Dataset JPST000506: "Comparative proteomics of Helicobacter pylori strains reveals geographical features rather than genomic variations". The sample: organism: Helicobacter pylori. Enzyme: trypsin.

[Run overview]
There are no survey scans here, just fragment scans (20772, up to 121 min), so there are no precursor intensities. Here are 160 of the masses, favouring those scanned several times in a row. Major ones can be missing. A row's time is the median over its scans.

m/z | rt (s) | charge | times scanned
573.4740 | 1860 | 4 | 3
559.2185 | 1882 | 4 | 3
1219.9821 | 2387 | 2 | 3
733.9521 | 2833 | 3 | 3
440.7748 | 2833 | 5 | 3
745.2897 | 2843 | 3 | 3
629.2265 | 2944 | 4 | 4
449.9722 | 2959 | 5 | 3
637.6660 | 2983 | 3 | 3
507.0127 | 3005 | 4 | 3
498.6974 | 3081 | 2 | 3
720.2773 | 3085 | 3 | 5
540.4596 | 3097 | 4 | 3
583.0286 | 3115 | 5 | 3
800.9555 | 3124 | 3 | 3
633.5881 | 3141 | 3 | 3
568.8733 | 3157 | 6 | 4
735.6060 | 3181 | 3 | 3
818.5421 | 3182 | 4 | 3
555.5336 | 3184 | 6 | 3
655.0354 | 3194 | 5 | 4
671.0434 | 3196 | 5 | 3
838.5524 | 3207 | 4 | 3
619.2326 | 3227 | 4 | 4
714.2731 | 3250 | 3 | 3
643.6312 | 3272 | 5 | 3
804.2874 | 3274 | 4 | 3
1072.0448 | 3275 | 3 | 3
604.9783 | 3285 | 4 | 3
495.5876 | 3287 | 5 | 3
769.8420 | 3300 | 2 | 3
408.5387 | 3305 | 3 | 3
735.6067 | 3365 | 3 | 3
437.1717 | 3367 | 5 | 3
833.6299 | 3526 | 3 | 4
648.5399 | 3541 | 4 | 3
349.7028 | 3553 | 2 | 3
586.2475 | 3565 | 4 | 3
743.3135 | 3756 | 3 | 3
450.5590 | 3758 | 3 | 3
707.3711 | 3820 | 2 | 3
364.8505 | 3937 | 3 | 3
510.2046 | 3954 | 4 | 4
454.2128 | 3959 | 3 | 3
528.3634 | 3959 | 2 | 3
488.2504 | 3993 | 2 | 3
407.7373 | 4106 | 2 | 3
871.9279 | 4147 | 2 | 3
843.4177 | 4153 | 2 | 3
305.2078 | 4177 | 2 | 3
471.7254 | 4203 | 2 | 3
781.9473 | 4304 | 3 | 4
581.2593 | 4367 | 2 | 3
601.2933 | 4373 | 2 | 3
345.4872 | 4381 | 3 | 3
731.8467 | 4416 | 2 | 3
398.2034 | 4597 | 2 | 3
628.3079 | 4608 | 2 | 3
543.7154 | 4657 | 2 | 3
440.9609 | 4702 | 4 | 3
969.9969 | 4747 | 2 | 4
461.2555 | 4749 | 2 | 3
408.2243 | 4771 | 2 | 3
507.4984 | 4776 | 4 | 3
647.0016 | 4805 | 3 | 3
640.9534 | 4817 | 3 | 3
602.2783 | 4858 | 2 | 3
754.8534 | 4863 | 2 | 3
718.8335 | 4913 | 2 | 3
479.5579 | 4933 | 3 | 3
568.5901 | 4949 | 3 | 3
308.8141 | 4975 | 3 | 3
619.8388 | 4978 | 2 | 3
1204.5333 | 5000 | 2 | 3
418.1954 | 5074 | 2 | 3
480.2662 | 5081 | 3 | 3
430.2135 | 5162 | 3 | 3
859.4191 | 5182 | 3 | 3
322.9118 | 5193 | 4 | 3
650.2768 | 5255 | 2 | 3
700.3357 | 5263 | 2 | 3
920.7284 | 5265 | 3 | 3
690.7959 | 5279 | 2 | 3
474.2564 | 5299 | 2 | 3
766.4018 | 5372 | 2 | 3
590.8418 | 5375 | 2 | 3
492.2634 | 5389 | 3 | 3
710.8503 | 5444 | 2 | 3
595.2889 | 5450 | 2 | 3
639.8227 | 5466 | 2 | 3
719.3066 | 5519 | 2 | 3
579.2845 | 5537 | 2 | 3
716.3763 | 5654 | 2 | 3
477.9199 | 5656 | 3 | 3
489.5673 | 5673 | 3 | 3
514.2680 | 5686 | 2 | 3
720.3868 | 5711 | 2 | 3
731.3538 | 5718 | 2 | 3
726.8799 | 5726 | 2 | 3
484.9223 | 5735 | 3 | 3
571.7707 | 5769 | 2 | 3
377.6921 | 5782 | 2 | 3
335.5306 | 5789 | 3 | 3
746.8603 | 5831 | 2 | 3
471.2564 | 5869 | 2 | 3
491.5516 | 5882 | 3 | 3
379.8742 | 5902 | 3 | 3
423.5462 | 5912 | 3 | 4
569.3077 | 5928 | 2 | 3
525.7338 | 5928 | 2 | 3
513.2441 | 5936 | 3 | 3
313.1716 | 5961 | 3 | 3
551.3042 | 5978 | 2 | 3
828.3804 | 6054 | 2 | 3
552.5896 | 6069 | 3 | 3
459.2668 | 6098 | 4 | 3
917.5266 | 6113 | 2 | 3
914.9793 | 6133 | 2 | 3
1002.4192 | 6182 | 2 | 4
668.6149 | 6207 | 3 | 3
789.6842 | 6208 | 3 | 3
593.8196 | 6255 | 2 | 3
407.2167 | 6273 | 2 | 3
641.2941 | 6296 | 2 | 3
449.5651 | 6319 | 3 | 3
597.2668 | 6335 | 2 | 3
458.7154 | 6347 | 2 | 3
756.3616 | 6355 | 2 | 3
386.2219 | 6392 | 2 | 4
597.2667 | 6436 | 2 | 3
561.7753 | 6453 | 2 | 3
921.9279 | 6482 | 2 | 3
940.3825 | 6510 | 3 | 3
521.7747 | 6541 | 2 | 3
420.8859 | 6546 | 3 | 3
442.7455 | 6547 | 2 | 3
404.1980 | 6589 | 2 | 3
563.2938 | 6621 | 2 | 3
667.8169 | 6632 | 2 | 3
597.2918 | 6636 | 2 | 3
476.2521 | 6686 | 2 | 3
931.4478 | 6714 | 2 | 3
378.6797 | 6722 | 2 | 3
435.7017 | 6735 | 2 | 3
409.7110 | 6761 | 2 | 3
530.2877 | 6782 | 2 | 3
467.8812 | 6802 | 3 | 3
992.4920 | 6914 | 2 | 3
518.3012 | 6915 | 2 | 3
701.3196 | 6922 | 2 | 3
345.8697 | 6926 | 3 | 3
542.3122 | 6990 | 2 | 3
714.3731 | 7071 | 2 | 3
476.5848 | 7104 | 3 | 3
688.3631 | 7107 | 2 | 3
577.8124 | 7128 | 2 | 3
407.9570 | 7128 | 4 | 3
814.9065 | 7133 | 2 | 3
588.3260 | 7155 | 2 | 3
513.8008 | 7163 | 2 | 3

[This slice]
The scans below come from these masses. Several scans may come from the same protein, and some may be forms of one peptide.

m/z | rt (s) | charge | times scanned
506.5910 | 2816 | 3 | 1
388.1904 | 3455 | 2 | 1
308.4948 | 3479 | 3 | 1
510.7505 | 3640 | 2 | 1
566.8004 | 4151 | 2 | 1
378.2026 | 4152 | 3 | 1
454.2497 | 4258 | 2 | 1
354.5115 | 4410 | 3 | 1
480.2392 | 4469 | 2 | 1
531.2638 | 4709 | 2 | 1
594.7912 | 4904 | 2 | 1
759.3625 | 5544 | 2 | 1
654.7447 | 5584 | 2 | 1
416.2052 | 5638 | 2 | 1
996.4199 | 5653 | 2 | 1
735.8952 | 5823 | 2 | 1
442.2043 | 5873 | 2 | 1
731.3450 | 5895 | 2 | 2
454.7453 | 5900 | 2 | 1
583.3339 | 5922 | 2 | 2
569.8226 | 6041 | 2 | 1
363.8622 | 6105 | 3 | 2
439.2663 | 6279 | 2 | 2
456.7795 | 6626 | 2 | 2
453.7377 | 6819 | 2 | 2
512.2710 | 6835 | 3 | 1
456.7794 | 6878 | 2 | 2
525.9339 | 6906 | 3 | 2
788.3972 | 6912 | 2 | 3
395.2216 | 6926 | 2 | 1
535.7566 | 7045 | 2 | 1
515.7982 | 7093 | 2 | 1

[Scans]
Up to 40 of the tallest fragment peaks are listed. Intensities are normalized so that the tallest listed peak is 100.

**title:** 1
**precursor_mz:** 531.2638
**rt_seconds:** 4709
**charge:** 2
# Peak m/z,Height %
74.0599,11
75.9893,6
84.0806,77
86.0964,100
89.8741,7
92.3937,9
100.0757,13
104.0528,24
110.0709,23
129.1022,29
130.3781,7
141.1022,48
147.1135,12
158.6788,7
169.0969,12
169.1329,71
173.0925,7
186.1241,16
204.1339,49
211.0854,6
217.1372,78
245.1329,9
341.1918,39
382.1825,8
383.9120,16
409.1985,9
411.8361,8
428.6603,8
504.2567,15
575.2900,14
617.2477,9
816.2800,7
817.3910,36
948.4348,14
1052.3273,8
Suggested sequence: IMNQAYH(cam)K (tentative, 55%); IMNQAYHK(cam) (speculative, 20%)
From: Neuraminyllactose-binding hemagglutinin (F7218_05985, A0A7K1P149), if the peptide is right
Assignments, assuming the first: {"imm K-NH3": 84.08, "imm L/I": 86.10, "imm M": 104.05, "imm H": 110.07, "y1-H2O+": 129.10, "y1+": 147.11, "a2+": 217.14, "b2+": 245.13, "y2+": 341.19, "y6++": 409.20, "y3+": 504.26, "y4+": 575.29, "y6+": 817.39, "y7+": 948.43}

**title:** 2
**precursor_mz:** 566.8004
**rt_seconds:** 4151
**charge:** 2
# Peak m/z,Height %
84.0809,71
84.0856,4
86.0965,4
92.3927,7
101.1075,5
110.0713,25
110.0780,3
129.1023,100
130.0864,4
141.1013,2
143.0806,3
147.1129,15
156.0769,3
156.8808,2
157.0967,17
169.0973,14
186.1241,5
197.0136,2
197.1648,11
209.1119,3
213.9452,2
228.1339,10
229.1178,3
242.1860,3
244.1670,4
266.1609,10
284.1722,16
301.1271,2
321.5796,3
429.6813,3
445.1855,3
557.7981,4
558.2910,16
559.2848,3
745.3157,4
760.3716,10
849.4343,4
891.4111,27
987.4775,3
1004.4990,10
Suggested sequence: KIMNQAYHK (firm, 99%)
From: Neuraminyllactose-binding hemagglutinin (F7218_05985, A0A7K1P149)
Assignments: {"imm K-NH3": 84.08, "imm L/I": 86.10, "a1+": 101.11, "imm H": 110.07, "y1-H2O+": 129.10, "y1-NH3+": 130.09, "y1+": 147.11, "b2+": 242.19, "y2-H2O+": 266.16, "y2+": 284.17, "int. MNQA": 445.19, "precursor-H2O++": 557.80, "precursor-NH3++": 558.29, "y6+": 760.37, "b7+": 849.43, "y7+": 891.41, "y8-NH3+": 987.48, "y8+": 1004.50}

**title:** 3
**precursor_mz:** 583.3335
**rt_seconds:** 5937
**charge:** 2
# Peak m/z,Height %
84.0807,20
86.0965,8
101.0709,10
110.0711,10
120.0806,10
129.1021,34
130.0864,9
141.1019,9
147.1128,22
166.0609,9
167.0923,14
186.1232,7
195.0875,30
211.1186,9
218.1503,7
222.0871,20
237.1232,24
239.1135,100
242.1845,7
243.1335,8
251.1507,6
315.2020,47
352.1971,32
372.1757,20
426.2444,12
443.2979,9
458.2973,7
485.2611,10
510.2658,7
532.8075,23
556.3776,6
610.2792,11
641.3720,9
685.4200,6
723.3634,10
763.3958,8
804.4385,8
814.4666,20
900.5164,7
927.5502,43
Suggested sequence: THLEELKPAK (firm, 99%)
From: Ribosome-binding ATPase YchF (ychF, A0ABD6QWS2)
Assignments: {"imm K-NH3": 84.08, "imm L/I": 86.10, "imm H": 110.07, "y1-H2O+": 129.10, "y1-NH3+": 130.09, "y1+": 147.11, "a2+": 211.12, "y2+": 218.15, "b2+": 239.11, "int. LK": 242.18, "int. LE": 243.13, "int. HL": 251.15, "y3+": 315.20, "b3+": 352.20, "int. LEE": 372.18, "y4+": 443.30, "int. LEEL": 485.26, "y9++": 532.81, "y5+": 556.38, "b5+": 610.28, "y6+": 685.42, "b6+": 723.36, "y7+": 814.47, "y8+": 927.55}

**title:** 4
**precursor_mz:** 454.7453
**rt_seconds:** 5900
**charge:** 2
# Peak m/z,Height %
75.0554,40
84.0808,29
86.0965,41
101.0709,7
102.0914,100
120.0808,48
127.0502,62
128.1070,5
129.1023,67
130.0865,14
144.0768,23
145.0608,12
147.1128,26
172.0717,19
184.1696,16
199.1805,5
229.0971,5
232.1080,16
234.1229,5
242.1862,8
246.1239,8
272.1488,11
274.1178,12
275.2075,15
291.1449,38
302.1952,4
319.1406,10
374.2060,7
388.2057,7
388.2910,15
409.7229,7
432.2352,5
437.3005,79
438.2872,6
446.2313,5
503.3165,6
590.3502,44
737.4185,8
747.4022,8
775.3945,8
Suggested sequence: (cam)-NFSDIKK (fair, 70%); (cam)-NFSDLKK (speculative, 20%)
From: Cytotoxin associated protein A (cagA, Q14U67)
Assignments, assuming the first: {"imm K-NH3": 84.08, "imm L/I": 86.10, "imm F": 120.08, "y1-H2O+": 129.10, "y1-NH3+": 130.09, "a1+": 144.08, "y1+": 147.11, "b1+": 172.07, "y2+": 275.21, "a2+": 291.14, "b2+": 319.14, "y3+": 388.29, "precursor-NH3++": 446.23, "y4+": 503.32, "y5+": 590.35, "y6+": 737.42}

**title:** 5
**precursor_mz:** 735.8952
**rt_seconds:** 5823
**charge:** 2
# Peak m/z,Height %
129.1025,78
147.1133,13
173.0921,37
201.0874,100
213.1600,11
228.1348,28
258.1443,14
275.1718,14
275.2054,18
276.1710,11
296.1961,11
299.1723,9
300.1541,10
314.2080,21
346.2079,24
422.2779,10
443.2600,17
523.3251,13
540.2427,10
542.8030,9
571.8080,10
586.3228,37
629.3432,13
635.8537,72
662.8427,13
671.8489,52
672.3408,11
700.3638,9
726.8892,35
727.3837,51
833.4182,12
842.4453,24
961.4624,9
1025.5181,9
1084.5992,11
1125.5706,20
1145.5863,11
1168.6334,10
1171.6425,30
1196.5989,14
Suggested sequence: AEVSGGGRKPWAQK (firm, 99%)
From: Large ribosomal subunit protein uL4 (rplD, P56032)
Assignments: {"y1-H2O+": 129.10, "y1+": 147.11, "a2+": 173.09, "b2+": 201.09, "y2-NH3+": 258.14, "y2+": 275.17, "b3+": 300.15, "y3+": 346.21, "b7-H2O+": 540.24, "y10++": 542.80, "y11++": 586.32, "y5+": 629.34, "y12++": 635.85, "b13++": 662.84, "y13++": 700.36, "precursor-H2O++": 726.89, "precursor-NH3++": 727.38, "b9+": 842.45, "y10+": 1084.60, "b11+": 1125.57, "y11+": 1171.64, "b12+": 1196.60}

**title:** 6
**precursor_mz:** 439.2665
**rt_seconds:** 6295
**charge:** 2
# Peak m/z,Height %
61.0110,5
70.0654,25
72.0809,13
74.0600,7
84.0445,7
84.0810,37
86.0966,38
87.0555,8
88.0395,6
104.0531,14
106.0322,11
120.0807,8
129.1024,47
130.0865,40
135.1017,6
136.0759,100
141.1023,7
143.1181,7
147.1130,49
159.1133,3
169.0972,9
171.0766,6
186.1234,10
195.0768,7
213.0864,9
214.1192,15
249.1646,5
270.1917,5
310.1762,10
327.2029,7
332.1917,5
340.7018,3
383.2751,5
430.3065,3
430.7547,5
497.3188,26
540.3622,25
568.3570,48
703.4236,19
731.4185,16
Suggested sequence: RLINAYK (good, 90%)
From: Guanylate kinase (gmk, P56103)
Assignments: {"imm K-NH3": 84.08, "imm L/I": 86.10, "imm N": 87.06, "y1-H2O+": 129.10, "y1-NH3+": 130.09, "imm Y": 136.08, "y1+": 147.11, "b4++": 249.16, "b2+": 270.19, "y2+": 310.18, "b3+": 383.28, "precursor-NH3++": 430.75, "b4+": 497.32, "a5+": 540.36, "b5+": 568.36, "a6+": 703.42, "b6+": 731.42}

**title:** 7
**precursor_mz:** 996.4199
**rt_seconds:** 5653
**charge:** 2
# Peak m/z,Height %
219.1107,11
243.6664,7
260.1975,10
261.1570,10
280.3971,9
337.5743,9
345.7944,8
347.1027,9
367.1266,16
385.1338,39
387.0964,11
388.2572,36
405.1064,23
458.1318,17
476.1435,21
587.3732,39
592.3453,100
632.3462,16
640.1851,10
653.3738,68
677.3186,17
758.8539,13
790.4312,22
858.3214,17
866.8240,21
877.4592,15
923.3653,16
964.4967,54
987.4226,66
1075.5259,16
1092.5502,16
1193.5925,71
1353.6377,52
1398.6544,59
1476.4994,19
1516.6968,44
Suggested sequence: EDC(cam)AYC(cam)TQSSHHQGAIK (firm, 99%)
From: Biotin synthase (bioB, O25956)
Assignments: {"y2+": 260.20, "int. DC(cam)A": 347.10, "b3-H2O+": 387.10, "y4+": 388.26, "b3+": 405.11, "b4-H2O+": 458.13, "b4+": 476.14, "y6+": 653.37, "y12++": 677.32, "y13++": 758.85, "y7+": 790.43, "b15-NH3++": 858.32, "b15++": 866.82, "y8+": 877.46, "b16++": 923.37, "y9+": 964.50, "precursor-H2O++": 987.42, "y10-NH3+": 1075.53, "y10+": 1092.55, "y11+": 1193.59, "y12+": 1353.64, "b12+": 1476.50, "y13+": 1516.70}

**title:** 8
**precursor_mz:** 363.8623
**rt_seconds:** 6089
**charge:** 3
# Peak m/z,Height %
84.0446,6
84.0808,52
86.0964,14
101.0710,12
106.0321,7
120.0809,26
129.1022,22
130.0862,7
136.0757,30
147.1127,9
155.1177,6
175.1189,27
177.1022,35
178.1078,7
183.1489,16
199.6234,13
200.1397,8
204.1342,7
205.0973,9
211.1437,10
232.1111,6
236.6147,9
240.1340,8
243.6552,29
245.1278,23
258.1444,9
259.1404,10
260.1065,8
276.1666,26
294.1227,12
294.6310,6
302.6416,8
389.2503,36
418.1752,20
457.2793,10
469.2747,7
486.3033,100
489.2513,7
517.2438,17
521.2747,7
Suggested sequence: KEC(cam)VSPLTR (tentative, 50%); KEC(cam)VSPITR (tentative, 50%)
From: 5'-nucleotidase, lipoprotein e(P4) family (HGK51_06145, A0ABD7CDB6)
Assignments, assuming the first: {"imm E-H2O": 84.04, "imm K-NH3": 84.08, "imm L/I": 86.10, "y1+": 175.12, "int. PL-CO": 183.15, "int. PL": 211.14, "int. C(cam)V-CO": 232.11, "b2-H2O+": 240.13, "y4++": 243.66, "b2+": 258.14, "y2-NH3+": 259.14, "int. C(cam)V": 260.11, "y2+": 276.17, "b5++": 302.64, "y3+": 389.25, "b3+": 418.18, "y4-NH3+": 469.27, "y4+": 486.30, "a4+": 489.25, "b4+": 517.24}

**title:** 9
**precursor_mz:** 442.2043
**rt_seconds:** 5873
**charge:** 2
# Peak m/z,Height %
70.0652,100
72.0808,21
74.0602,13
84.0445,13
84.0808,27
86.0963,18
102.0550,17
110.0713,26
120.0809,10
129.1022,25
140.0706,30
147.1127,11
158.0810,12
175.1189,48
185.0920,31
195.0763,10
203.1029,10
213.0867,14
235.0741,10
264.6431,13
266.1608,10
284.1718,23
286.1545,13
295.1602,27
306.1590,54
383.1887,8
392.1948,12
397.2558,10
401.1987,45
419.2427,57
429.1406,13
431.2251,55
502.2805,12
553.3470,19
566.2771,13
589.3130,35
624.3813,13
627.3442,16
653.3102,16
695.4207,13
Suggested sequence: ETSM(ox)LMR (firm, 99%)
From: Cytotoxin associated protein A (cagA, Q14U67)
Assignments: {"imm T": 74.06, "imm E-H2O": 84.04, "imm L/I": 86.10, "a1+": 102.06, "y1+": 175.12, "a2+": 203.10, "b2-H2O+": 213.09, "y2+": 306.16, "y3+": 419.24, "y4-CH4SO+": 502.28, "y4+": 566.28, "y5-CH4SO+": 589.31, "y5+": 653.31}

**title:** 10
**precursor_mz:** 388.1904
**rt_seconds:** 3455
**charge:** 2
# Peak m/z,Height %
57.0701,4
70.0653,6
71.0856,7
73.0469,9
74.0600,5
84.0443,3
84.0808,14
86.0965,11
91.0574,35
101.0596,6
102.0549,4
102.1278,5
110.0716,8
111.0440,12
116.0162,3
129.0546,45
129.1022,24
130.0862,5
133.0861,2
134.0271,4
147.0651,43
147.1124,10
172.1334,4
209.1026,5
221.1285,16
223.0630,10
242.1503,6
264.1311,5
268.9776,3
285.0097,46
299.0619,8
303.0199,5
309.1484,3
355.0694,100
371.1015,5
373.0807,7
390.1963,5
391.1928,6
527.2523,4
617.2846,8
Suggested sequence: TFHAGDK (good, 85%)
From: Elongation factor P (efp, P56004)
Assignments: {"a1+": 74.06, "imm K-NH3": 84.08, "imm H": 110.07, "y1-H2O+": 129.10, "y1-NH3+": 130.09, "y1+": 147.11, "a2+": 221.13, "y5++": 264.13, "y4+": 390.20, "y5+": 527.25}

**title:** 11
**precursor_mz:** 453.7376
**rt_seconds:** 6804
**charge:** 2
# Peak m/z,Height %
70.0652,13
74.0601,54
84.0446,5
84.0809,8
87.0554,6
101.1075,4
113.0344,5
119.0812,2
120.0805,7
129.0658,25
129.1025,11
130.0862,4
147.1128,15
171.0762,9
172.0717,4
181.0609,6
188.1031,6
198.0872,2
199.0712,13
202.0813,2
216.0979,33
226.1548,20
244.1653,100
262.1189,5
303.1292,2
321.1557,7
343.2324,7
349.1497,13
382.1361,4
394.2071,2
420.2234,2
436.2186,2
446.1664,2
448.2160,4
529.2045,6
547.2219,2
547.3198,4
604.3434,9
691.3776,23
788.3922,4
Suggested sequence: TNSGGFVPK (firm, 99%)
From: Neuraminyllactose-binding hemagglutinin (F7218_05985, A0A7K1P149)
Assignments: {"imm P": 70.07, "a1+": 74.06, "imm K-NH3": 84.08, "imm N": 87.06, "imm K": 101.11, "imm F": 120.08, "y1-H2O+": 129.10, "y1-NH3+": 130.09, "y1+": 147.11, "a2+": 188.10, "b2-H2O+": 198.09, "b2-NH3+": 199.07, "int. NS": 202.08, "b2+": 216.10, "y2-H2O+": 226.15, "y2+": 244.17, "int. GGF": 262.12, "b3+": 303.13, "y3+": 343.23, "int. SGGF": 349.15, "y8-H2O++": 394.21, "y5+": 547.32, "y6+": 604.34, "y7+": 691.38, "y8-NH3+": 788.39}

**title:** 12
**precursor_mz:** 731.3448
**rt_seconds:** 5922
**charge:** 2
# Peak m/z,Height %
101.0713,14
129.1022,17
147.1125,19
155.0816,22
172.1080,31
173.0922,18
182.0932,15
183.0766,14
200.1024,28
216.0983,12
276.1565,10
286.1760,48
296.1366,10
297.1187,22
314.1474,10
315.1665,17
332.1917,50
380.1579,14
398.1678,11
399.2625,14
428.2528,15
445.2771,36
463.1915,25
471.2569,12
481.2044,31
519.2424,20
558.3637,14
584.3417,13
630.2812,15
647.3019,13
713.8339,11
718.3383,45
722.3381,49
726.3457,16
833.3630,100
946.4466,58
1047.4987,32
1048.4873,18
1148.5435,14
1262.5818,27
Suggested sequence: QANTTLN(deam)AQNEEK (firm, 99%)
From: DUF904 domain-containing protein (DD776_02260, A0A3N5C890)
Assignments: {"a1+": 101.07, "y1-H2O+": 129.10, "y1+": 147.11, "a2+": 172.11, "b2-H2O+": 182.09, "b2-NH3+": 183.08, "b2+": 200.10, "int. NT": 216.10, "y2+": 276.16, "b3-H2O+": 296.14, "b3-NH3+": 297.12, "b3+": 314.15, "b4-NH3+": 398.17, "y4+": 519.24, "y5-NH3+": 630.28, "y5+": 647.30, "y6+": 718.34, "precursor-H2O++": 722.34, "b7-H2O+": 726.35, "y7+": 833.36, "y8+": 946.45, "y9+": 1047.50, "y10+": 1148.54, "y11+": 1262.58}

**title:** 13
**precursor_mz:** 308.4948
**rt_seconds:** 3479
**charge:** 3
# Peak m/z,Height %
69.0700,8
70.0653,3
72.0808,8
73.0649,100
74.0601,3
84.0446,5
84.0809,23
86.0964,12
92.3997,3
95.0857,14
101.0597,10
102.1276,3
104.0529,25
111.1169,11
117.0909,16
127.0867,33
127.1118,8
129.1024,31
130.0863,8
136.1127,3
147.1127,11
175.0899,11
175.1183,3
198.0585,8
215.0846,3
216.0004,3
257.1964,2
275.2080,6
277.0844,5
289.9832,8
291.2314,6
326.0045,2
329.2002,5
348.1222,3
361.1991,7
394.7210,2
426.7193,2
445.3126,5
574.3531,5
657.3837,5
Suggested sequence: AMM(ox)EAVKK (firm, 98%)
From: Putative peptidyl-prolyl cis-trans isomerase HP_0175 (HP_0175, P56112) (or a close relative)
Assignments: {"imm V": 72.08, "y1++": 74.06, "imm E-H2O": 84.04, "imm K-NH3": 84.08, "imm M": 104.05, "y1-H2O+": 129.10, "y1-NH3+": 130.09, "y1+": 147.11, "a2+": 175.09, "y2-H2O+": 257.20, "y2+": 275.21, "y6-CH4SO++": 329.20, "int. M(ox)EA": 348.12, "y6++": 361.20, "y7-CH4SO++": 394.72, "y7++": 426.72, "y4+": 445.31, "y5+": 574.35}

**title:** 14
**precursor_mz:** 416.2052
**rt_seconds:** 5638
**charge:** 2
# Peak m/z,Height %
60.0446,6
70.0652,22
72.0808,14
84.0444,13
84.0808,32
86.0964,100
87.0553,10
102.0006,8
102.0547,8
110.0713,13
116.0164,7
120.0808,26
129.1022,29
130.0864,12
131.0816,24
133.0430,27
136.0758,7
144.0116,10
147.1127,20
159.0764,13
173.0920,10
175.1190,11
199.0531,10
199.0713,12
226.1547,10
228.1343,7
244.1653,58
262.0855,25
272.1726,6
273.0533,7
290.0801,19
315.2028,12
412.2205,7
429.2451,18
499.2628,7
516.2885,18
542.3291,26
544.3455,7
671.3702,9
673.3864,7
Suggested sequence: C(cam)EINAPK (firm, 99%)
From: Glucokinase (glk, O25731)
Assignments: {"imm P": 70.07, "imm E-H2O": 84.04, "imm K-NH3": 84.08, "imm L/I": 86.10, "imm N": 87.06, "imm E": 102.05, "y1-H2O+": 129.10, "y1-NH3+": 130.09, "a1+": 133.04, "y1+": 147.11, "y2-H2O+": 226.15, "int. IN": 228.13, "y2+": 244.17, "a2+": 262.09, "b2+": 290.08, "y3+": 315.20, "y4-NH3+": 412.22, "y4+": 429.25, "y5+": 542.33, "y6+": 671.37}

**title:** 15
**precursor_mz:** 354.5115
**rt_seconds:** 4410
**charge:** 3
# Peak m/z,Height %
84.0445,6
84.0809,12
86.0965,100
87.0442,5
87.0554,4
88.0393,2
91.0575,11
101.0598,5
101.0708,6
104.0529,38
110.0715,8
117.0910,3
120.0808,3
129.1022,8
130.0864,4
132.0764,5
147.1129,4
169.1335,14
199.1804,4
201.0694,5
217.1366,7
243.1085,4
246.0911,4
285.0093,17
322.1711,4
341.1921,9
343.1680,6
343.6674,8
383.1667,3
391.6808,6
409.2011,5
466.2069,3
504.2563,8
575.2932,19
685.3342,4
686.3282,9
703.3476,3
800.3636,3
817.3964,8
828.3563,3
Suggested sequence: IMNQAYH(cam)K (good, 90%)
From: Neuraminyllactose-binding hemagglutinin (F7218_05985, A0A7K1P149)
Assignments: {"imm Q-NH3": 84.04, "imm K-NH3": 84.08, "imm L/I": 86.10, "imm N": 87.06, "imm Q": 101.07, "imm M": 104.05, "imm H": 110.07, "y1-H2O+": 129.10, "y1-NH3+": 130.09, "y1+": 147.11, "a2+": 217.14, "int. NQ": 243.11, "int. MN": 246.09, "y2+": 341.19, "y5-NH3++": 343.67, "y6++": 409.20, "y7-NH3++": 466.21, "y3+": 504.26, "y4+": 575.29, "y5-NH3+": 686.33, "y5+": 703.35, "y6-NH3+": 800.36, "y6+": 817.40}

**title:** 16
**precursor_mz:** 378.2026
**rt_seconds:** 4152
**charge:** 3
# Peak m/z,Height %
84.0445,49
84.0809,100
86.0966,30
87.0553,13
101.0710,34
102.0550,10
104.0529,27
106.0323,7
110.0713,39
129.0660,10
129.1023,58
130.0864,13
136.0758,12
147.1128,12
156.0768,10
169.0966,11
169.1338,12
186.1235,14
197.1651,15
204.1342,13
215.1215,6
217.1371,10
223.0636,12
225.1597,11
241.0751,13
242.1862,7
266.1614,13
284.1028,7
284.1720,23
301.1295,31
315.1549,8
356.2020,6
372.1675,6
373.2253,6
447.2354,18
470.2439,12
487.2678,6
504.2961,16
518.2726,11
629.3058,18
Same neutral mass as scan 2, in a different charge state and at about the same time. The peaks in common include that scan's b2+, y1+ and y2+.
Suggested sequence: KIMNQAYHK (firm, 99%)
From: Neuraminyllactose-binding hemagglutinin (F7218_05985, A0A7K1P149)
Assignments: {"imm Q-NH3": 84.04, "imm K-NH3": 84.08, "imm L/I": 86.10, "imm N": 87.06, "imm Q": 101.07, "imm M": 104.05, "imm H": 110.07, "y1-H2O+": 129.10, "y1-NH3+": 130.09, "imm Y": 136.08, "y1+": 147.11, "b2-NH3+": 225.16, "b2+": 242.19, "y2-H2O+": 266.16, "y2+": 284.17, "y5-NH3++": 315.15, "b3-NH3+": 356.20, "int. AYH": 372.17, "b3+": 373.23, "y3+": 447.24, "b4-NH3+": 470.24, "b4+": 487.27, "y4+": 518.27, "y5-NH3+": 629.31}

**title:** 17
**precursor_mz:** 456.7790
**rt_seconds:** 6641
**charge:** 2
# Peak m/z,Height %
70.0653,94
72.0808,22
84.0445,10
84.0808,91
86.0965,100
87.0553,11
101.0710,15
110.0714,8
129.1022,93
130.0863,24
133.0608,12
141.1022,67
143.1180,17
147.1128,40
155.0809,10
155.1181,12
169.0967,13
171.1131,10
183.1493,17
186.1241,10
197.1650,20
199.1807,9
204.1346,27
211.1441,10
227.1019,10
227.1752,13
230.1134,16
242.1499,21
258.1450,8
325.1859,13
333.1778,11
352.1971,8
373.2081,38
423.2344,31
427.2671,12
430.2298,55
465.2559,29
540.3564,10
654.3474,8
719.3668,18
Suggested sequence: K(cam)IQIPEK (speculative, 20%); (cam)-KIQIPEK (speculative, 15%)
From: a variant or close relative of Putative peptidyl-prolyl cis-trans isomerase HP_0175 (HP_0175, P56112), if the peptide is right
Assignments, assuming the first: {"imm P": 70.07, "imm E-H2O": 84.04, "imm K-NH3": 84.08, "imm L/I": 86.10, "imm Q": 101.07, "y1-H2O+": 129.10, "y1-NH3+": 130.09, "y1+": 147.11, "y2-H2O+": 258.15, "y3+": 373.21, "b3+": 427.27, "b4+": 540.36}

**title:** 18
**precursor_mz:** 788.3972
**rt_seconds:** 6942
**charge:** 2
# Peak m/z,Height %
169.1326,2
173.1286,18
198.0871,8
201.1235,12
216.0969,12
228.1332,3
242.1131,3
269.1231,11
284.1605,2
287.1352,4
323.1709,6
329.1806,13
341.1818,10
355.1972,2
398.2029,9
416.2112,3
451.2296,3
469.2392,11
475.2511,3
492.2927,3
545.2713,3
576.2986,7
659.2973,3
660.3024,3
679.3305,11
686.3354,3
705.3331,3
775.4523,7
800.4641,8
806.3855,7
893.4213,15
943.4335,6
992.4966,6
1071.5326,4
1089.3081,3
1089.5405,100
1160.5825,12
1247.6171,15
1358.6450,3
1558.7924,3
Suggested sequence: TVQSAPVSTETAQEK (firm, 99%)
From: OmpA family protein (F7218_06335, A0A7K1P178)
Assignments: {"a2+": 173.13, "int. QS-H2O": 198.09, "b2+": 201.12, "int. QS": 216.10, "int. VQ": 228.13, "int. QSA-H2O": 269.12, "int. PVS": 284.16, "int. QSA": 287.14, "b3+": 329.18, "int. SAPV": 355.20, "b4-H2O+": 398.20, "b4+": 416.21, "b5-H2O+": 469.24, "y4+": 475.25, "y10++": 545.27, "y5+": 576.30, "y13-H2O++": 679.33, "y6+": 705.33, "y7+": 806.39, "y8+": 893.42, "y9+": 992.50, "y10-H2O+": 1071.53, "y10+": 1089.54, "y11+": 1160.58, "y12+": 1247.62, "y13-NH3+": 1358.65}

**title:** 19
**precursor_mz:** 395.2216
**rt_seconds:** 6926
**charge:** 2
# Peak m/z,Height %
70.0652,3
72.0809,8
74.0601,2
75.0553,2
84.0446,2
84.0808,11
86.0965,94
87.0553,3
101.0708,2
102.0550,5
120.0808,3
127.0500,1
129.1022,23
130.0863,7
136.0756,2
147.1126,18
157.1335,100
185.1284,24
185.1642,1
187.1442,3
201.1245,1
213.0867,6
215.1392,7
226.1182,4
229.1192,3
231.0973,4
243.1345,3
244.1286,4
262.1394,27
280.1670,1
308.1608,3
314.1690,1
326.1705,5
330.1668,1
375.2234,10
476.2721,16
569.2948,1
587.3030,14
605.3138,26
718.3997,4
Suggested sequence: ALETLDK (firm, 99%)
From: Tetratricopeptide repeat protein (F7218_03780, A0A7K1NZZ4)
Assignments: {"imm T": 74.06, "imm E-H2O": 84.04, "imm K-NH3": 84.08, "imm L/I": 86.10, "imm E": 102.06, "y1-H2O+": 129.10, "y1-NH3+": 130.09, "y1+": 147.11, "a2+": 157.13, "b2+": 185.13, "int. TL-CO": 187.14, "int. LD-CO": 201.12, "int. ET-H2O": 213.09, "int. TL": 215.14, "int. LD": 229.12, "int. ET": 231.10, "int. LE": 243.13, "y2-H2O+": 244.13, "y2+": 262.14, "b3+": 314.17, "int. TLD": 330.17, "y3+": 375.22, "y4+": 476.27, "y5-H2O+": 587.30, "y5+": 605.31, "y6+": 718.40}

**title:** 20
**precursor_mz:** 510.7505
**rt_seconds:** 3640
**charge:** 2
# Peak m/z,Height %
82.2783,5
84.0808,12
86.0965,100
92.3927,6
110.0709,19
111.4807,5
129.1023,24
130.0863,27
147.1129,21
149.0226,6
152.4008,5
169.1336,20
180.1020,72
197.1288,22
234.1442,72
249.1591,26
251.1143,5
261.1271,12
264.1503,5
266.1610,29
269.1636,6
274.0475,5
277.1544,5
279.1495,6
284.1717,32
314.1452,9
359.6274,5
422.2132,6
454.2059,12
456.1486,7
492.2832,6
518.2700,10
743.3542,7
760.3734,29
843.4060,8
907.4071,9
Relative to scan 16, the neutral mass is about 112.10 Da lighter. Shared peaks include that scan's y1+, y2+ and y4+. Shifted by that mass: scan 16's b3+ to 261.13 (b2+ here).
Suggested sequence: IM(ox)NQAYHK (firm, 99%)
From: Neuraminyllactose-binding hemagglutinin (F7218_05985, A0A7K1P149)
Assignments: {"imm K-NH3": 84.08, "imm L/I": 86.10, "imm H": 110.07, "y1-H2O+": 129.10, "y1-NH3+": 130.09, "y1+": 147.11, "b2-CH4SO+": 197.13, "b2+": 261.13, "y2-H2O+": 266.16, "y2+": 284.17, "int. NQA": 314.15, "y7++": 454.21, "y4+": 518.27, "y6-NH3+": 743.35, "y6+": 760.37, "y7-CH4SO+": 843.41, "y7+": 907.41}

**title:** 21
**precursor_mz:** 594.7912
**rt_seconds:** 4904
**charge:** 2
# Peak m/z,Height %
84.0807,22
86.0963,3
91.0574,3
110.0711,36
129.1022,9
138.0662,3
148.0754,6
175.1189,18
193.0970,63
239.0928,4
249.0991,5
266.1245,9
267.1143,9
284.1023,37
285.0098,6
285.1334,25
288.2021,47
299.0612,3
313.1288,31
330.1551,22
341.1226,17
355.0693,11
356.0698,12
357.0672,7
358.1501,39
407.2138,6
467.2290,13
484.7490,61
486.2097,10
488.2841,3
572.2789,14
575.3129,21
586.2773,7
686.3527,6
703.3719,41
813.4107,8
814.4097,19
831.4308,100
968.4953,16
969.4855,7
Suggested sequence: (cam)-YHQQSAEIR (fair, 80%)
From: 5'-nucleotidase, lipoprotein e(P4) family (HGK51_06145, A0ABD7CDB6), if the peptide is right
Assignments: {"imm L/I": 86.10, "imm H": 110.07, "y1+": 175.12, "a1+": 193.10, "int. HQ": 266.12, "y2+": 288.20, "a2+": 330.16, "b2+": 358.15, "y7-H2O++": 407.21, "y8++": 484.75, "b3+": 486.21, "y4+": 488.28, "y5+": 575.31, "precursor-NH3++": 586.28, "y6-NH3+": 686.35, "y6+": 703.37, "y7-NH3+": 814.41, "y7+": 831.43, "y8+": 968.50}

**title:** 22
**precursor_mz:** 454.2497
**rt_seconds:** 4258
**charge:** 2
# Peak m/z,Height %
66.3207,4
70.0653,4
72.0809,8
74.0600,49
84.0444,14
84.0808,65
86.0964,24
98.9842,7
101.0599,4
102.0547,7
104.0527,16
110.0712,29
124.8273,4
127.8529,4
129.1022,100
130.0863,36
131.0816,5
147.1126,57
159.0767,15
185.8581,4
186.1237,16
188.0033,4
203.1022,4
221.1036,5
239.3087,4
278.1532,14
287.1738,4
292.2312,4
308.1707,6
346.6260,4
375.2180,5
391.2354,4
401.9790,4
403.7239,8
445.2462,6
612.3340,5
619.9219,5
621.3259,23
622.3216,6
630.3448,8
Suggested sequence: TGKTELMK (firm, 99%)
From: Transcription termination factor Rho (rho, P56466)
Assignments: {"a1+": 74.06, "imm E-H2O": 84.04, "imm K-NH3": 84.08, "imm L/I": 86.10, "imm E": 102.05, "imm M": 104.05, "y1-H2O+": 129.10, "y1-NH3+": 130.09, "a2+": 131.08, "y1+": 147.11, "b2+": 159.08, "int. GK": 186.12, "y2+": 278.15, "b3+": 287.17, "y6++": 375.22, "y3+": 391.24, "y7++": 403.72, "precursor-H2O++": 445.25, "b6-H2O+": 612.33, "y5+": 621.33, "b6+": 630.34}

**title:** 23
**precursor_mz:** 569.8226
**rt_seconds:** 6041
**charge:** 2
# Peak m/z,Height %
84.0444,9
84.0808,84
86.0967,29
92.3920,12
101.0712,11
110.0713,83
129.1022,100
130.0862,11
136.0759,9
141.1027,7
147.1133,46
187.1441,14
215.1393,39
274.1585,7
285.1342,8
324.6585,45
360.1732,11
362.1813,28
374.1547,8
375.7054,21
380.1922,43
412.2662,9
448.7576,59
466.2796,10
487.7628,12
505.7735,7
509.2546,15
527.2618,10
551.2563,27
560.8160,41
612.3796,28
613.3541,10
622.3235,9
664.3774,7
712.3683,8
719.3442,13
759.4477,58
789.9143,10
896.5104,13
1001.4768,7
Suggested sequence: ELHFLSHKK (firm, 98%)
From: Ribosome-binding ATPase YchF (ychF, A0ABD6QWS2)
Assignments: {"imm E-H2O": 84.04, "imm K-NH3": 84.08, "imm L/I": 86.10, "imm H": 110.07, "y1-H2O+": 129.10, "y1-NH3+": 130.09, "y1+": 147.11, "a2+": 215.14, "int. HF": 285.13, "b3-H2O+": 362.18, "b3+": 380.19, "y3+": 412.27, "y7++": 448.76, "int. LSHK": 466.28, "b8-H2O++": 487.76, "b4-H2O+": 509.25, "b4+": 527.26, "precursor-H2O++": 560.82, "y5+": 612.38, "y6+": 759.45, "y7+": 896.51}

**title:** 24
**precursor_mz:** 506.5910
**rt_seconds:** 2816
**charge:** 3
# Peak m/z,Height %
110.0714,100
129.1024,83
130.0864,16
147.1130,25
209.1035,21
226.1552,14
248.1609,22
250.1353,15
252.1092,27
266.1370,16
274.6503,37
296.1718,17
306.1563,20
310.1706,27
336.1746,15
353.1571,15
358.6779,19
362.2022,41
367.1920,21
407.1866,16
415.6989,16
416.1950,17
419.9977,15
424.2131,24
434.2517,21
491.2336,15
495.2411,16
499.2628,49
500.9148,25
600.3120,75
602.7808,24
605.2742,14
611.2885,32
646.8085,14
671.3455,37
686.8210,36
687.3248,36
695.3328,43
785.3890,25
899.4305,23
Suggested sequence: KPAHNANNATHNTK (firm, 99%)
From: Putative peptidyl-prolyl cis-trans isomerase HP_0175 (HP_0175, P56112)
Assignments: {"imm H": 110.07, "y1-H2O+": 129.10, "y1-NH3+": 130.09, "y1+": 147.11, "int. AH": 209.10, "b2+": 226.16, "y2+": 248.16, "y4++": 250.14, "int. HN": 252.11, "b5-NH3++": 266.14, "b5++": 274.65, "int. PAH": 306.16, "b6++": 310.17, "y6++": 336.17, "int. THN": 353.16, "b7-NH3++": 358.68, "y3+": 362.20, "b7++": 367.19, "b8-NH3++": 415.70, "b8++": 424.21, "b4+": 434.25, "int. PAHNA": 491.23, "y4+": 499.26, "precursor-NH3+++": 500.91, "y5+": 600.31, "y11-NH3++": 602.78, "y11++": 611.29, "y12++": 646.81, "y6+": 671.35, "y13-NH3++": 686.82, "y13-NH3++ 13C": 687.32, "y13++": 695.33, "y7+": 785.39, "y8+": 899.43}

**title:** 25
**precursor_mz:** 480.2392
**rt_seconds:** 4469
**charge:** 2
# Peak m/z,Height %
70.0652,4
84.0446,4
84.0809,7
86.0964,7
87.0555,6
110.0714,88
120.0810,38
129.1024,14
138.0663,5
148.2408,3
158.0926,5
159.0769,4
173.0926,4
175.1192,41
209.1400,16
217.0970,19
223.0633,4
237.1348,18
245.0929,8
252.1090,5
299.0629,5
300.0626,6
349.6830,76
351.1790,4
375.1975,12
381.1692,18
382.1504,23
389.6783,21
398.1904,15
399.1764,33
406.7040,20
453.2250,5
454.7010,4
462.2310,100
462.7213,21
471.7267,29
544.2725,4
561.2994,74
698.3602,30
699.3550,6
Suggested sequence: FNHVSAER (firm, 99%)
From: Glucokinase (glk, O25731)
Assignments: {"imm E-H2O": 84.04, "imm N": 87.06, "imm H": 110.07, "imm F": 120.08, "y1-NH3+": 158.09, "int. SA": 159.08, "y1+": 175.12, "int. HV-CO": 209.14, "int. HV": 237.13, "b2-NH3+": 245.09, "int. NH": 252.11, "y6++": 349.68, "int. NHV": 351.18, "y3+": 375.20, "b3-H2O+": 381.17, "b3-NH3+": 382.15, "y7-NH3++": 398.19, "b3+": 399.18, "y7++": 406.70, "y4+": 462.23, "precursor-NH3++": 471.73, "y5-NH3+": 544.27, "y5+": 561.30, "y6+": 698.36}

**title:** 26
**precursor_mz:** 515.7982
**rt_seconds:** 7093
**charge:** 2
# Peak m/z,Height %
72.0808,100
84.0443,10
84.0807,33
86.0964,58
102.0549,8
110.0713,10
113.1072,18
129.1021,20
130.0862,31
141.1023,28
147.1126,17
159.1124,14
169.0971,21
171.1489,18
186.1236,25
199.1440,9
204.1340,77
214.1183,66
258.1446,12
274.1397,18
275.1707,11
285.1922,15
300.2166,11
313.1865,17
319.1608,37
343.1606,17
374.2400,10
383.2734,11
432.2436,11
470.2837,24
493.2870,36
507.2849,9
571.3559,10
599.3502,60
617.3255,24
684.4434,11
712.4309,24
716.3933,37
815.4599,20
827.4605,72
Suggested sequence: RIISEIDK(cam) (tentative, 50%); RIISEID(cam)K (speculative, 15%)
From: Putative peptidyl-prolyl cis-trans isomerase HP_0175 (HP_0175, P56112) (or a close relative), if the peptide is right
Assignments, assuming the first: {"imm E-H2O": 84.04, "imm L/I": 86.10, "imm E": 102.05, "y1-H2O+": 186.12, "y1+": 204.13, "y2+": 319.16, "b3+": 383.27, "y3+": 432.24, "precursor-NH3++": 507.28, "a5+": 571.36, "b5+": 599.35, "a6+": 684.44, "b6+": 712.43, "b7+": 827.46}

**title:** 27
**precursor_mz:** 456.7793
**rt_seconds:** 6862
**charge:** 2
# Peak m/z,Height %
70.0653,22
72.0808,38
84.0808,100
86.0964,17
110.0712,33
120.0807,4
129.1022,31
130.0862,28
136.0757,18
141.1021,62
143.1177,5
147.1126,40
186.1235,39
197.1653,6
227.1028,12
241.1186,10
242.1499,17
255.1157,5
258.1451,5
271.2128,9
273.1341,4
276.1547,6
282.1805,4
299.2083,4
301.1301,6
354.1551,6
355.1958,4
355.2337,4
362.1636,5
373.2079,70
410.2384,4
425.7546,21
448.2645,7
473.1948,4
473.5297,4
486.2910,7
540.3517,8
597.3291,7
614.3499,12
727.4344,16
Suggested sequence: (cam)-KIQIPEK (fair, 65%); K(cam)IQIPEK (speculative, 25%)
From: a variant or close relative of Putative peptidyl-prolyl cis-trans isomerase HP_0175 (HP_0175, P56112)
Assignments, assuming the first: {"imm P": 70.07, "imm K-NH3": 84.08, "imm L/I": 86.10, "y1-H2O+": 129.10, "y1-NH3+": 130.09, "y1+": 147.11, "b1+": 186.12, "int. PE": 227.10, "int. IQ": 242.15, "y2-H2O+": 258.15, "a2+": 271.21, "y2+": 276.15, "b2-NH3+": 282.18, "b2+": 299.21, "y3-H2O+": 355.20, "int. IQI": 355.23, "y3+": 373.21, "b3-NH3+": 410.24, "precursor-NH3++": 448.26, "y4+": 486.29, "b4+": 540.35, "y5-NH3+": 597.33, "y5+": 614.35, "y6+": 727.43}

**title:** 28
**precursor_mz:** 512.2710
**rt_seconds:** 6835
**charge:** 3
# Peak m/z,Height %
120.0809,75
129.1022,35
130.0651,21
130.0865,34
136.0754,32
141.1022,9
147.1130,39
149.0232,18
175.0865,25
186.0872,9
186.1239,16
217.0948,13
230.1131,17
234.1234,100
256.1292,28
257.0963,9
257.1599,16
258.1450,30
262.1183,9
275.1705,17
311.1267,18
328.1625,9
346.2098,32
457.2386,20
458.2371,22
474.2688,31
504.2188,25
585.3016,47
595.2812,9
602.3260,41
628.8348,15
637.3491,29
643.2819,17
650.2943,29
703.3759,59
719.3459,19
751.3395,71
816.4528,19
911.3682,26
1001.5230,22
Suggested sequence: NFSK(cam)GQLTQQAQK (fair, 70%)
From: Cytotoxin associated protein A (cagA, Q14U67), if the peptide is right
Assignments: {"imm F": 120.08, "y1-H2O+": 129.10, "y1-NH3+": 130.09, "y1+": 147.11, "int. GQ": 186.09, "int. TQ": 230.11, "a2+": 234.12, "y2-H2O+": 257.16, "y2-NH3+": 258.15, "b2+": 262.12, "y2+": 275.17, "int. QQA": 328.16, "y3+": 346.21, "y4-NH3+": 457.24, "b8-H2O++": 458.24, "y4+": 474.27, "y5-NH3+": 585.30, "y5+": 602.33, "y11-NH3++": 628.83, "y11++": 637.35, "y6+": 703.38, "b6+": 719.35, "y7+": 816.45, "y9+": 1001.52}

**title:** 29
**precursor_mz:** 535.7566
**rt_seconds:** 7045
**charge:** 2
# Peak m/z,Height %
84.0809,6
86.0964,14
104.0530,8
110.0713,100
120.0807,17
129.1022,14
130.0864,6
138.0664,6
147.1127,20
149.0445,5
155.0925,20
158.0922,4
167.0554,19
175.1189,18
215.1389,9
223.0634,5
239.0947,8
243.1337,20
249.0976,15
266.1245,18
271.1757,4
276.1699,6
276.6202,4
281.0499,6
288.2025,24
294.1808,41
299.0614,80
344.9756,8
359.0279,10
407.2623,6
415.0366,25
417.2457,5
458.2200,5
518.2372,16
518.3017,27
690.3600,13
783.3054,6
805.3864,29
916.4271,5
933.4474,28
Suggested sequence: HQDC(cam)IELR (firm, 99%)
From: Homoserine dehydrogenase (hom, Q9ZL20)
Assignments: {"imm L/I": 86.10, "imm H": 110.07, "y1-NH3+": 158.09, "y1+": 175.12, "int. IE-CO": 215.14, "int. IE": 243.13, "b2-NH3+": 249.10, "b2+": 266.12, "y2-NH3+": 271.18, "y2+": 288.20, "y3+": 417.25, "y7-H2O++": 458.22, "y5+": 690.36, "b6+": 783.31, "y6+": 805.39, "y7-NH3+": 916.43, "y7+": 933.45}

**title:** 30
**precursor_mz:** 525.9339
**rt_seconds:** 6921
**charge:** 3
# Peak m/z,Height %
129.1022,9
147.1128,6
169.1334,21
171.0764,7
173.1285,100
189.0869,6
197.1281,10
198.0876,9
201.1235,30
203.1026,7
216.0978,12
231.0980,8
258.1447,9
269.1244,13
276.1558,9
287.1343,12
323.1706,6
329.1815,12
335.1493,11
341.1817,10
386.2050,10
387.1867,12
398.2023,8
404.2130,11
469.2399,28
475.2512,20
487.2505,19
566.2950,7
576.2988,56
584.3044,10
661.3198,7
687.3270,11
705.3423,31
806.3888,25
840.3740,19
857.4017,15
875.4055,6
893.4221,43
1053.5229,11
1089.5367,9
Same neutral mass as scan 18, at another charge and at about the same time. Recurring here: scan 18's b2+, b3+, y4+, y5+, y6+, y7+, y8+ and y10+.
Suggested sequence: TVQSAPVSTETAQEK (firm, 99%)
From: OmpA family protein (F7218_06335, A0A7K1P178)
Assignments: {"y1-H2O+": 129.10, "y1+": 147.11, "int. PV-CO": 169.13, "int. ST-H2O": 171.08, "a2+": 173.13, "int. ST": 189.09, "int. PV": 197.13, "int. QS-H2O": 198.09, "b2+": 201.12, "int. TE-CO": 203.10, "int. QS": 216.10, "int. TE": 231.10, "y2-H2O+": 258.14, "int. QSA-H2O": 269.12, "y2+": 276.16, "int. QSA": 287.13, "b3+": 329.18, "y3-H2O+": 386.21, "y3-NH3+": 387.19, "b4-H2O+": 398.20, "y3+": 404.21, "b5-H2O+": 469.24, "y4+": 475.25, "b5+": 487.25, "b6-H2O+": 566.30, "y5+": 576.30, "b6+": 584.30, "y6-H2O+": 687.33, "y6+": 705.34, "y7+": 806.39, "y8-H2O+": 875.41, "y8+": 893.42, "y10+": 1089.54}

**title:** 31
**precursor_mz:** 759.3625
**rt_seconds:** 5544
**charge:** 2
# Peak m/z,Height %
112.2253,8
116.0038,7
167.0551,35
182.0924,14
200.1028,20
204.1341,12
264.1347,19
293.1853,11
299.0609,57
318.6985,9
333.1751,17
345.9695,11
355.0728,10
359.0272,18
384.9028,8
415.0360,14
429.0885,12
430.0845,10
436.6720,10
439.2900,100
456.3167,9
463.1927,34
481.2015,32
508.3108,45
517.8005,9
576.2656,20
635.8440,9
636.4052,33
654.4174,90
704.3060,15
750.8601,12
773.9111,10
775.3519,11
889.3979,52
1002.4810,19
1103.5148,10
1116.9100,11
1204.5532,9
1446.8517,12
Against scan 12, the neutral mass is about 56.04 Da heavier. The peaks in common include scan 12's b2+. Moved by the same mass: that scan's y7+ to 889.40, y8+ to 1002.48, y9+ to 1103.51.
Suggested sequence: QANTTLNAQNEEK(cam) (tentative, 55%); QANTTLNAQNEE(cam)K (speculative, 15%)
From: DUF904 domain-containing protein (DD776_02260, A0A3N5C890), if the peptide is right
Assignments, assuming the first: {"b2-H2O+": 182.09, "b2+": 200.10, "y1+": 204.13, "y2+": 333.18, "y4+": 576.27, "precursor-NH3++": 750.86, "y6+": 775.35, "y7+": 889.40, "y8+": 1002.48, "y9+": 1103.51}

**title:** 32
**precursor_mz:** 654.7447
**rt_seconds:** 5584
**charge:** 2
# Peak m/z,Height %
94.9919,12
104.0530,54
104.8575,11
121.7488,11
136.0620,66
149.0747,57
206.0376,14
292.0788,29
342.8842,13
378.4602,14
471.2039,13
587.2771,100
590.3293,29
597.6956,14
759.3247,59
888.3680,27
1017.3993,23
Suggested sequence: MC(cam)EEGN(deam)GPEER (good, 90%)
From: Outer membrane beta-barrel protein (HG562_07210, A0AAE7TRR2)
Assignments: {"imm M": 104.05, "b2+": 292.08, "y5+": 587.28, "y7+": 759.32, "y8+": 888.37}

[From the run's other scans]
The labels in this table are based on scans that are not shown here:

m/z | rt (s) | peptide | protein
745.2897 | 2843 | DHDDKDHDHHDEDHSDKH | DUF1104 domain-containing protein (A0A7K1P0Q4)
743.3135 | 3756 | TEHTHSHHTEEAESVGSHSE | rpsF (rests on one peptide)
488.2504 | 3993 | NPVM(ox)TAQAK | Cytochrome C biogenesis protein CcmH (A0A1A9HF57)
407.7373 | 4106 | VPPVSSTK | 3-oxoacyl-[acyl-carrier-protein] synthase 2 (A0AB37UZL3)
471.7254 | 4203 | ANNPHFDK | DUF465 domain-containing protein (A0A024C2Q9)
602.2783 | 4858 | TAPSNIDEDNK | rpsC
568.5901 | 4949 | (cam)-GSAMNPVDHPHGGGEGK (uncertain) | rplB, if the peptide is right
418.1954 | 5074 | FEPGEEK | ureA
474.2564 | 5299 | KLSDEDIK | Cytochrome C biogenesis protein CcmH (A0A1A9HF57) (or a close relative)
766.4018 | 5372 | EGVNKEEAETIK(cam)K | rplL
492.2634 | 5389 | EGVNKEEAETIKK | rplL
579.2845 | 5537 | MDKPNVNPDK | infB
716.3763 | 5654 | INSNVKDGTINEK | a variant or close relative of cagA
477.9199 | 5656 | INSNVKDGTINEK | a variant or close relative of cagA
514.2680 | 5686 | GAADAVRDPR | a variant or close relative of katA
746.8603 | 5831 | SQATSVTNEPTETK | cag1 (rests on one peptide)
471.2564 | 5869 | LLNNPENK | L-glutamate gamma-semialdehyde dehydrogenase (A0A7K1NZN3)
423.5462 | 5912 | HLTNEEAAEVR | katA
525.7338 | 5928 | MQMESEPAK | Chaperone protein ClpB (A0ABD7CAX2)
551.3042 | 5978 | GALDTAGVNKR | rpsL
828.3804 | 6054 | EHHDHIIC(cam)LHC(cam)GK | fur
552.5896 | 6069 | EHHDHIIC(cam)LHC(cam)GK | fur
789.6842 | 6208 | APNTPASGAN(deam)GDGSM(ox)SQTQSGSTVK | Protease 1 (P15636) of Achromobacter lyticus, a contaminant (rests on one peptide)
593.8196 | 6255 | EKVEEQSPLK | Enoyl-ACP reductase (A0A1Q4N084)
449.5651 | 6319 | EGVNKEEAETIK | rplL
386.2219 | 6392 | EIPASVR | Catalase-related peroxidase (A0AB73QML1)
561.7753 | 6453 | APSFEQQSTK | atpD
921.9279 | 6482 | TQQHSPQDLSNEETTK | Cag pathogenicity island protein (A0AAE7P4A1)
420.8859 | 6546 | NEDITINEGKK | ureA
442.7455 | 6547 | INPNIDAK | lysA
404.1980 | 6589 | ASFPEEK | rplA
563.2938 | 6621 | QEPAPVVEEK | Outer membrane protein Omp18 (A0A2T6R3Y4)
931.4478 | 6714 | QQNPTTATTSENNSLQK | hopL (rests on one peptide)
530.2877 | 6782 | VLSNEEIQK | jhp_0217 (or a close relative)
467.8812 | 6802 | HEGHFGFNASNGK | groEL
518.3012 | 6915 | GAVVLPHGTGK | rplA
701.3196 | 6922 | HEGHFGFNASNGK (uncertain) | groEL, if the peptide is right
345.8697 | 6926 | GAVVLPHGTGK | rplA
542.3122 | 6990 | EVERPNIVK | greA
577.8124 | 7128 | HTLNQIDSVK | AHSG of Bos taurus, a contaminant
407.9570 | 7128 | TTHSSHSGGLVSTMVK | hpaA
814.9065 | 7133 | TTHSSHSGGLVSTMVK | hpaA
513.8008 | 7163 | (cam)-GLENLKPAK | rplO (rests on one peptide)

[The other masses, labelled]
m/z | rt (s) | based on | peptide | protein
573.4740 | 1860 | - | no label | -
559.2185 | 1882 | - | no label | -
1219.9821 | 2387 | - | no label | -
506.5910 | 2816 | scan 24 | KPAHNANNATHNTK | HP_0175
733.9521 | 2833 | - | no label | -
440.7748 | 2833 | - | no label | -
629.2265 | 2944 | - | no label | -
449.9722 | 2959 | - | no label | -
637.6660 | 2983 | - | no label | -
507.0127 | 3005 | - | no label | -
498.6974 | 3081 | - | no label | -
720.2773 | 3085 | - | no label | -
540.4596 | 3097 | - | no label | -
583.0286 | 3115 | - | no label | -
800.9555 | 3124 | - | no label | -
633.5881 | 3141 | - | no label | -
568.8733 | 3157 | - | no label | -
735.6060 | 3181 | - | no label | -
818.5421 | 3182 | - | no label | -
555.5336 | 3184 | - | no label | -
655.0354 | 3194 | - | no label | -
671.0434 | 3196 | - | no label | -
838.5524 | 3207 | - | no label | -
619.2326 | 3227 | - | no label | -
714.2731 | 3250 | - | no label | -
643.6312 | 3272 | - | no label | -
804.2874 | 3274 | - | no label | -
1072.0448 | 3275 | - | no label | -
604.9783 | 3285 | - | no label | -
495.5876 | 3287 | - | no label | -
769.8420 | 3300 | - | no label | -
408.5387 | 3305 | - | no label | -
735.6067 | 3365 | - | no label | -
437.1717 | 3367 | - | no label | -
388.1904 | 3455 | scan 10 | TFHAGDK | efp
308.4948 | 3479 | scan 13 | AMM(ox)EAVKK | HP_0175 (or a close relative)
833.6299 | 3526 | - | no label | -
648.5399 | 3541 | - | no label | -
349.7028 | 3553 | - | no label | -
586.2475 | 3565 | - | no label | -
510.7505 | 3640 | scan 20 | IM(ox)NQAYHK | Neuraminyllactose-binding hemagglutinin (A0A7K1P149)
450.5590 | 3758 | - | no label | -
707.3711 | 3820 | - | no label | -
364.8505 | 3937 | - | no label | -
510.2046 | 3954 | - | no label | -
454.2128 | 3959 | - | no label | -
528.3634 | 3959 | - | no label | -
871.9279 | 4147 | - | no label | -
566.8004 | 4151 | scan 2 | KIMNQAYHK | Neuraminyllactose-binding hemagglutinin (A0A7K1P149)
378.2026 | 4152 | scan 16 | KIMNQAYHK | Neuraminyllactose-binding hemagglutinin (A0A7K1P149)
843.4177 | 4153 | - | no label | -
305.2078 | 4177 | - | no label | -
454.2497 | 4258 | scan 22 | TGKTELMK | rho
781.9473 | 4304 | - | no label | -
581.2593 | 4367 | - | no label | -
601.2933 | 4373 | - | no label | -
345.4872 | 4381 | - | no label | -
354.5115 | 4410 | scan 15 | IMNQAYH(cam)K | Neuraminyllactose-binding hemagglutinin (A0A7K1P149)
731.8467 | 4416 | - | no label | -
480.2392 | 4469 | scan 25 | FNHVSAER | glk
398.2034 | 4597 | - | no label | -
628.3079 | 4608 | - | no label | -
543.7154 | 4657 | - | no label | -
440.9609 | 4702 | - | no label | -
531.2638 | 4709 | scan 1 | IMNQAYH(cam)K (uncertain) | Neuraminyllactose-binding hemagglutinin (A0A7K1P149), if the peptide is right
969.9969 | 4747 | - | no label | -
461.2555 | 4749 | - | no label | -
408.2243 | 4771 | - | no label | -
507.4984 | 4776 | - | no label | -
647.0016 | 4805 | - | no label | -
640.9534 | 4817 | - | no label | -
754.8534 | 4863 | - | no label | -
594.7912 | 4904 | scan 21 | (cam)-YHQQSAEIR (uncertain) | 5'-nucleotidase, lipoprotein e(P4) family (A0ABD7CDB6), if the peptide is right
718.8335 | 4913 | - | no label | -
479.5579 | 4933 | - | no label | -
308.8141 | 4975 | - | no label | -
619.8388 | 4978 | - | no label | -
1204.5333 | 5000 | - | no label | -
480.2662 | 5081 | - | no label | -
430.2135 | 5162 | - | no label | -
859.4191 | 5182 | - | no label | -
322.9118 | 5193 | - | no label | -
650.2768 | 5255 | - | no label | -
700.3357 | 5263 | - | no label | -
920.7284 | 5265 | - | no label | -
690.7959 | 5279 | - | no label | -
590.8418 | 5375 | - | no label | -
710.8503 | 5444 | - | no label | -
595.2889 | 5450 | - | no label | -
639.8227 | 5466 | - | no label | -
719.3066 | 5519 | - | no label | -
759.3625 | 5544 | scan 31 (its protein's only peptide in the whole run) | QANTTLNAQNEEK(cam) (uncertain) | DUF904 domain-containing protein (A0A3N5C890), if the peptide is right (rests on one peptide)
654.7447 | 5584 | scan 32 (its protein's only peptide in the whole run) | MC(cam)EEGN(deam)GPEER | Outer membrane beta-barrel protein (A0AAE7TRR2) (rests on one peptide)
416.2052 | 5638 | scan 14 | C(cam)EINAPK | glk
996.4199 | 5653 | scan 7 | EDC(cam)AYC(cam)TQSSHHQGAIK | bioB
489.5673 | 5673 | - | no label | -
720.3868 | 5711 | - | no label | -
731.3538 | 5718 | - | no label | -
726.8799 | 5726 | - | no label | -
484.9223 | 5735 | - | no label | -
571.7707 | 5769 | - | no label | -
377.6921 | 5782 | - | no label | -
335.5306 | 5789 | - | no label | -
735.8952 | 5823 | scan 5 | AEVSGGGRKPWAQK | rplD
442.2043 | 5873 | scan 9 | ETSM(ox)LMR | cagA
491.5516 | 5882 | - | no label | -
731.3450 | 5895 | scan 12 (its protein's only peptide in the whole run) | QANTTLN(deam)AQNEEK | DUF904 domain-containing protein (A0A3N5C890) (rests on one peptide)
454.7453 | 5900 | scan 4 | (cam)-NFSDIKK (I or L uncertain) | cagA
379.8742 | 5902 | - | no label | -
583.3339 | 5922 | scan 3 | THLEELKPAK | ychF
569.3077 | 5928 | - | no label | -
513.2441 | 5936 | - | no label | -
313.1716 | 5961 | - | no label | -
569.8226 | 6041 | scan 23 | ELHFLSHKK | ychF
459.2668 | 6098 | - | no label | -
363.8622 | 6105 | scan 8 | KEC(cam)VSPLTR (I or L uncertain) | 5'-nucleotidase, lipoprotein e(P4) family (A0ABD7CDB6)
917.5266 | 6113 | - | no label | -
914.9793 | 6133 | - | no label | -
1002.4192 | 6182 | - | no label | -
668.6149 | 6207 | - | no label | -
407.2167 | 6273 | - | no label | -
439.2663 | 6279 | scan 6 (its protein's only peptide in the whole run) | RLINAYK | gmk (rests on one peptide)
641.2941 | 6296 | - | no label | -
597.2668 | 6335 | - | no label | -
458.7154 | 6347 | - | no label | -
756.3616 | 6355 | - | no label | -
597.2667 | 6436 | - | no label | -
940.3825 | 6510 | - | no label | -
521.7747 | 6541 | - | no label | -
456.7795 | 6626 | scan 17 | K(cam)IQIPEK (only a guess) | a variant or close relative of HP_0175, if the peptide is right
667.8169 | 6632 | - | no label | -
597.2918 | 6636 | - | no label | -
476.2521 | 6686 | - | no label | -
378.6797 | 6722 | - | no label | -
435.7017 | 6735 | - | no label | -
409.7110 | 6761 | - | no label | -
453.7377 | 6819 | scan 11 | TNSGGFVPK | Neuraminyllactose-binding hemagglutinin (A0A7K1P149)
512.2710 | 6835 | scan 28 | NFSK(cam)GQLTQQAQK (uncertain) | cagA, if the peptide is right
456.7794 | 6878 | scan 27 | (cam)-KIQIPEK (site uncertain) | a variant or close relative of HP_0175
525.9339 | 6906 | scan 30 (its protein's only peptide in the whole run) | TVQSAPVSTETAQEK | OmpA family protein (A0A7K1P178) (rests on one peptide)
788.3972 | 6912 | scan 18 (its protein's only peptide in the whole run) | TVQSAPVSTETAQEK | OmpA family protein (A0A7K1P178) (rests on one peptide)
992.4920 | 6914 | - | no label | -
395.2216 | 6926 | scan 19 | ALETLDK | Tetratricopeptide repeat protein (A0A7K1NZZ4)
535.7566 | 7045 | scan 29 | HQDC(cam)IELR | hom
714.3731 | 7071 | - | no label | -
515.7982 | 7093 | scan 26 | RIISEIDK(cam) (only a guess) | HP_0175 (or a close relative), if the peptide is right
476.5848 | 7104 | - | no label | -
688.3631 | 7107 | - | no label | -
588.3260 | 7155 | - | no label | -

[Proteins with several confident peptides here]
- Scans 2, 11, 15, 16 and 20: 3 peptides of Neuraminyllactose-binding hemagglutinin (F7218_05985, A0A7K1P149). These scans cover residues 188-196 and 213-221 of its 249 residues. Scan 1 may belong here too.
- Scans 3 and 23: 2 peptides of Ribosome-binding ATPase YchF (ychF, A0ABD6QWS2). These scans cover residues 170-179 and 195-203 of its 366 residues.
- Scans 4 and 9: 2 peptides of Cytotoxin associated protein A (cagA, Q14U67). These scans cover residues 865-871 and 1114-1120 of its 1216 residues. Scan 28 may belong here too.
- Scans 13, 24 and 27: 3 peptides of Putative peptidyl-prolyl cis-trans isomerase HP_0175 (HP_0175, P56112) or of its close relatives. Scans 17 and 26 may belong here too.
- Scans 14 and 25: 2 peptides of Glucokinase (glk, O25731). These scans cover residues 131-137 and 189-196 of its 336 residues.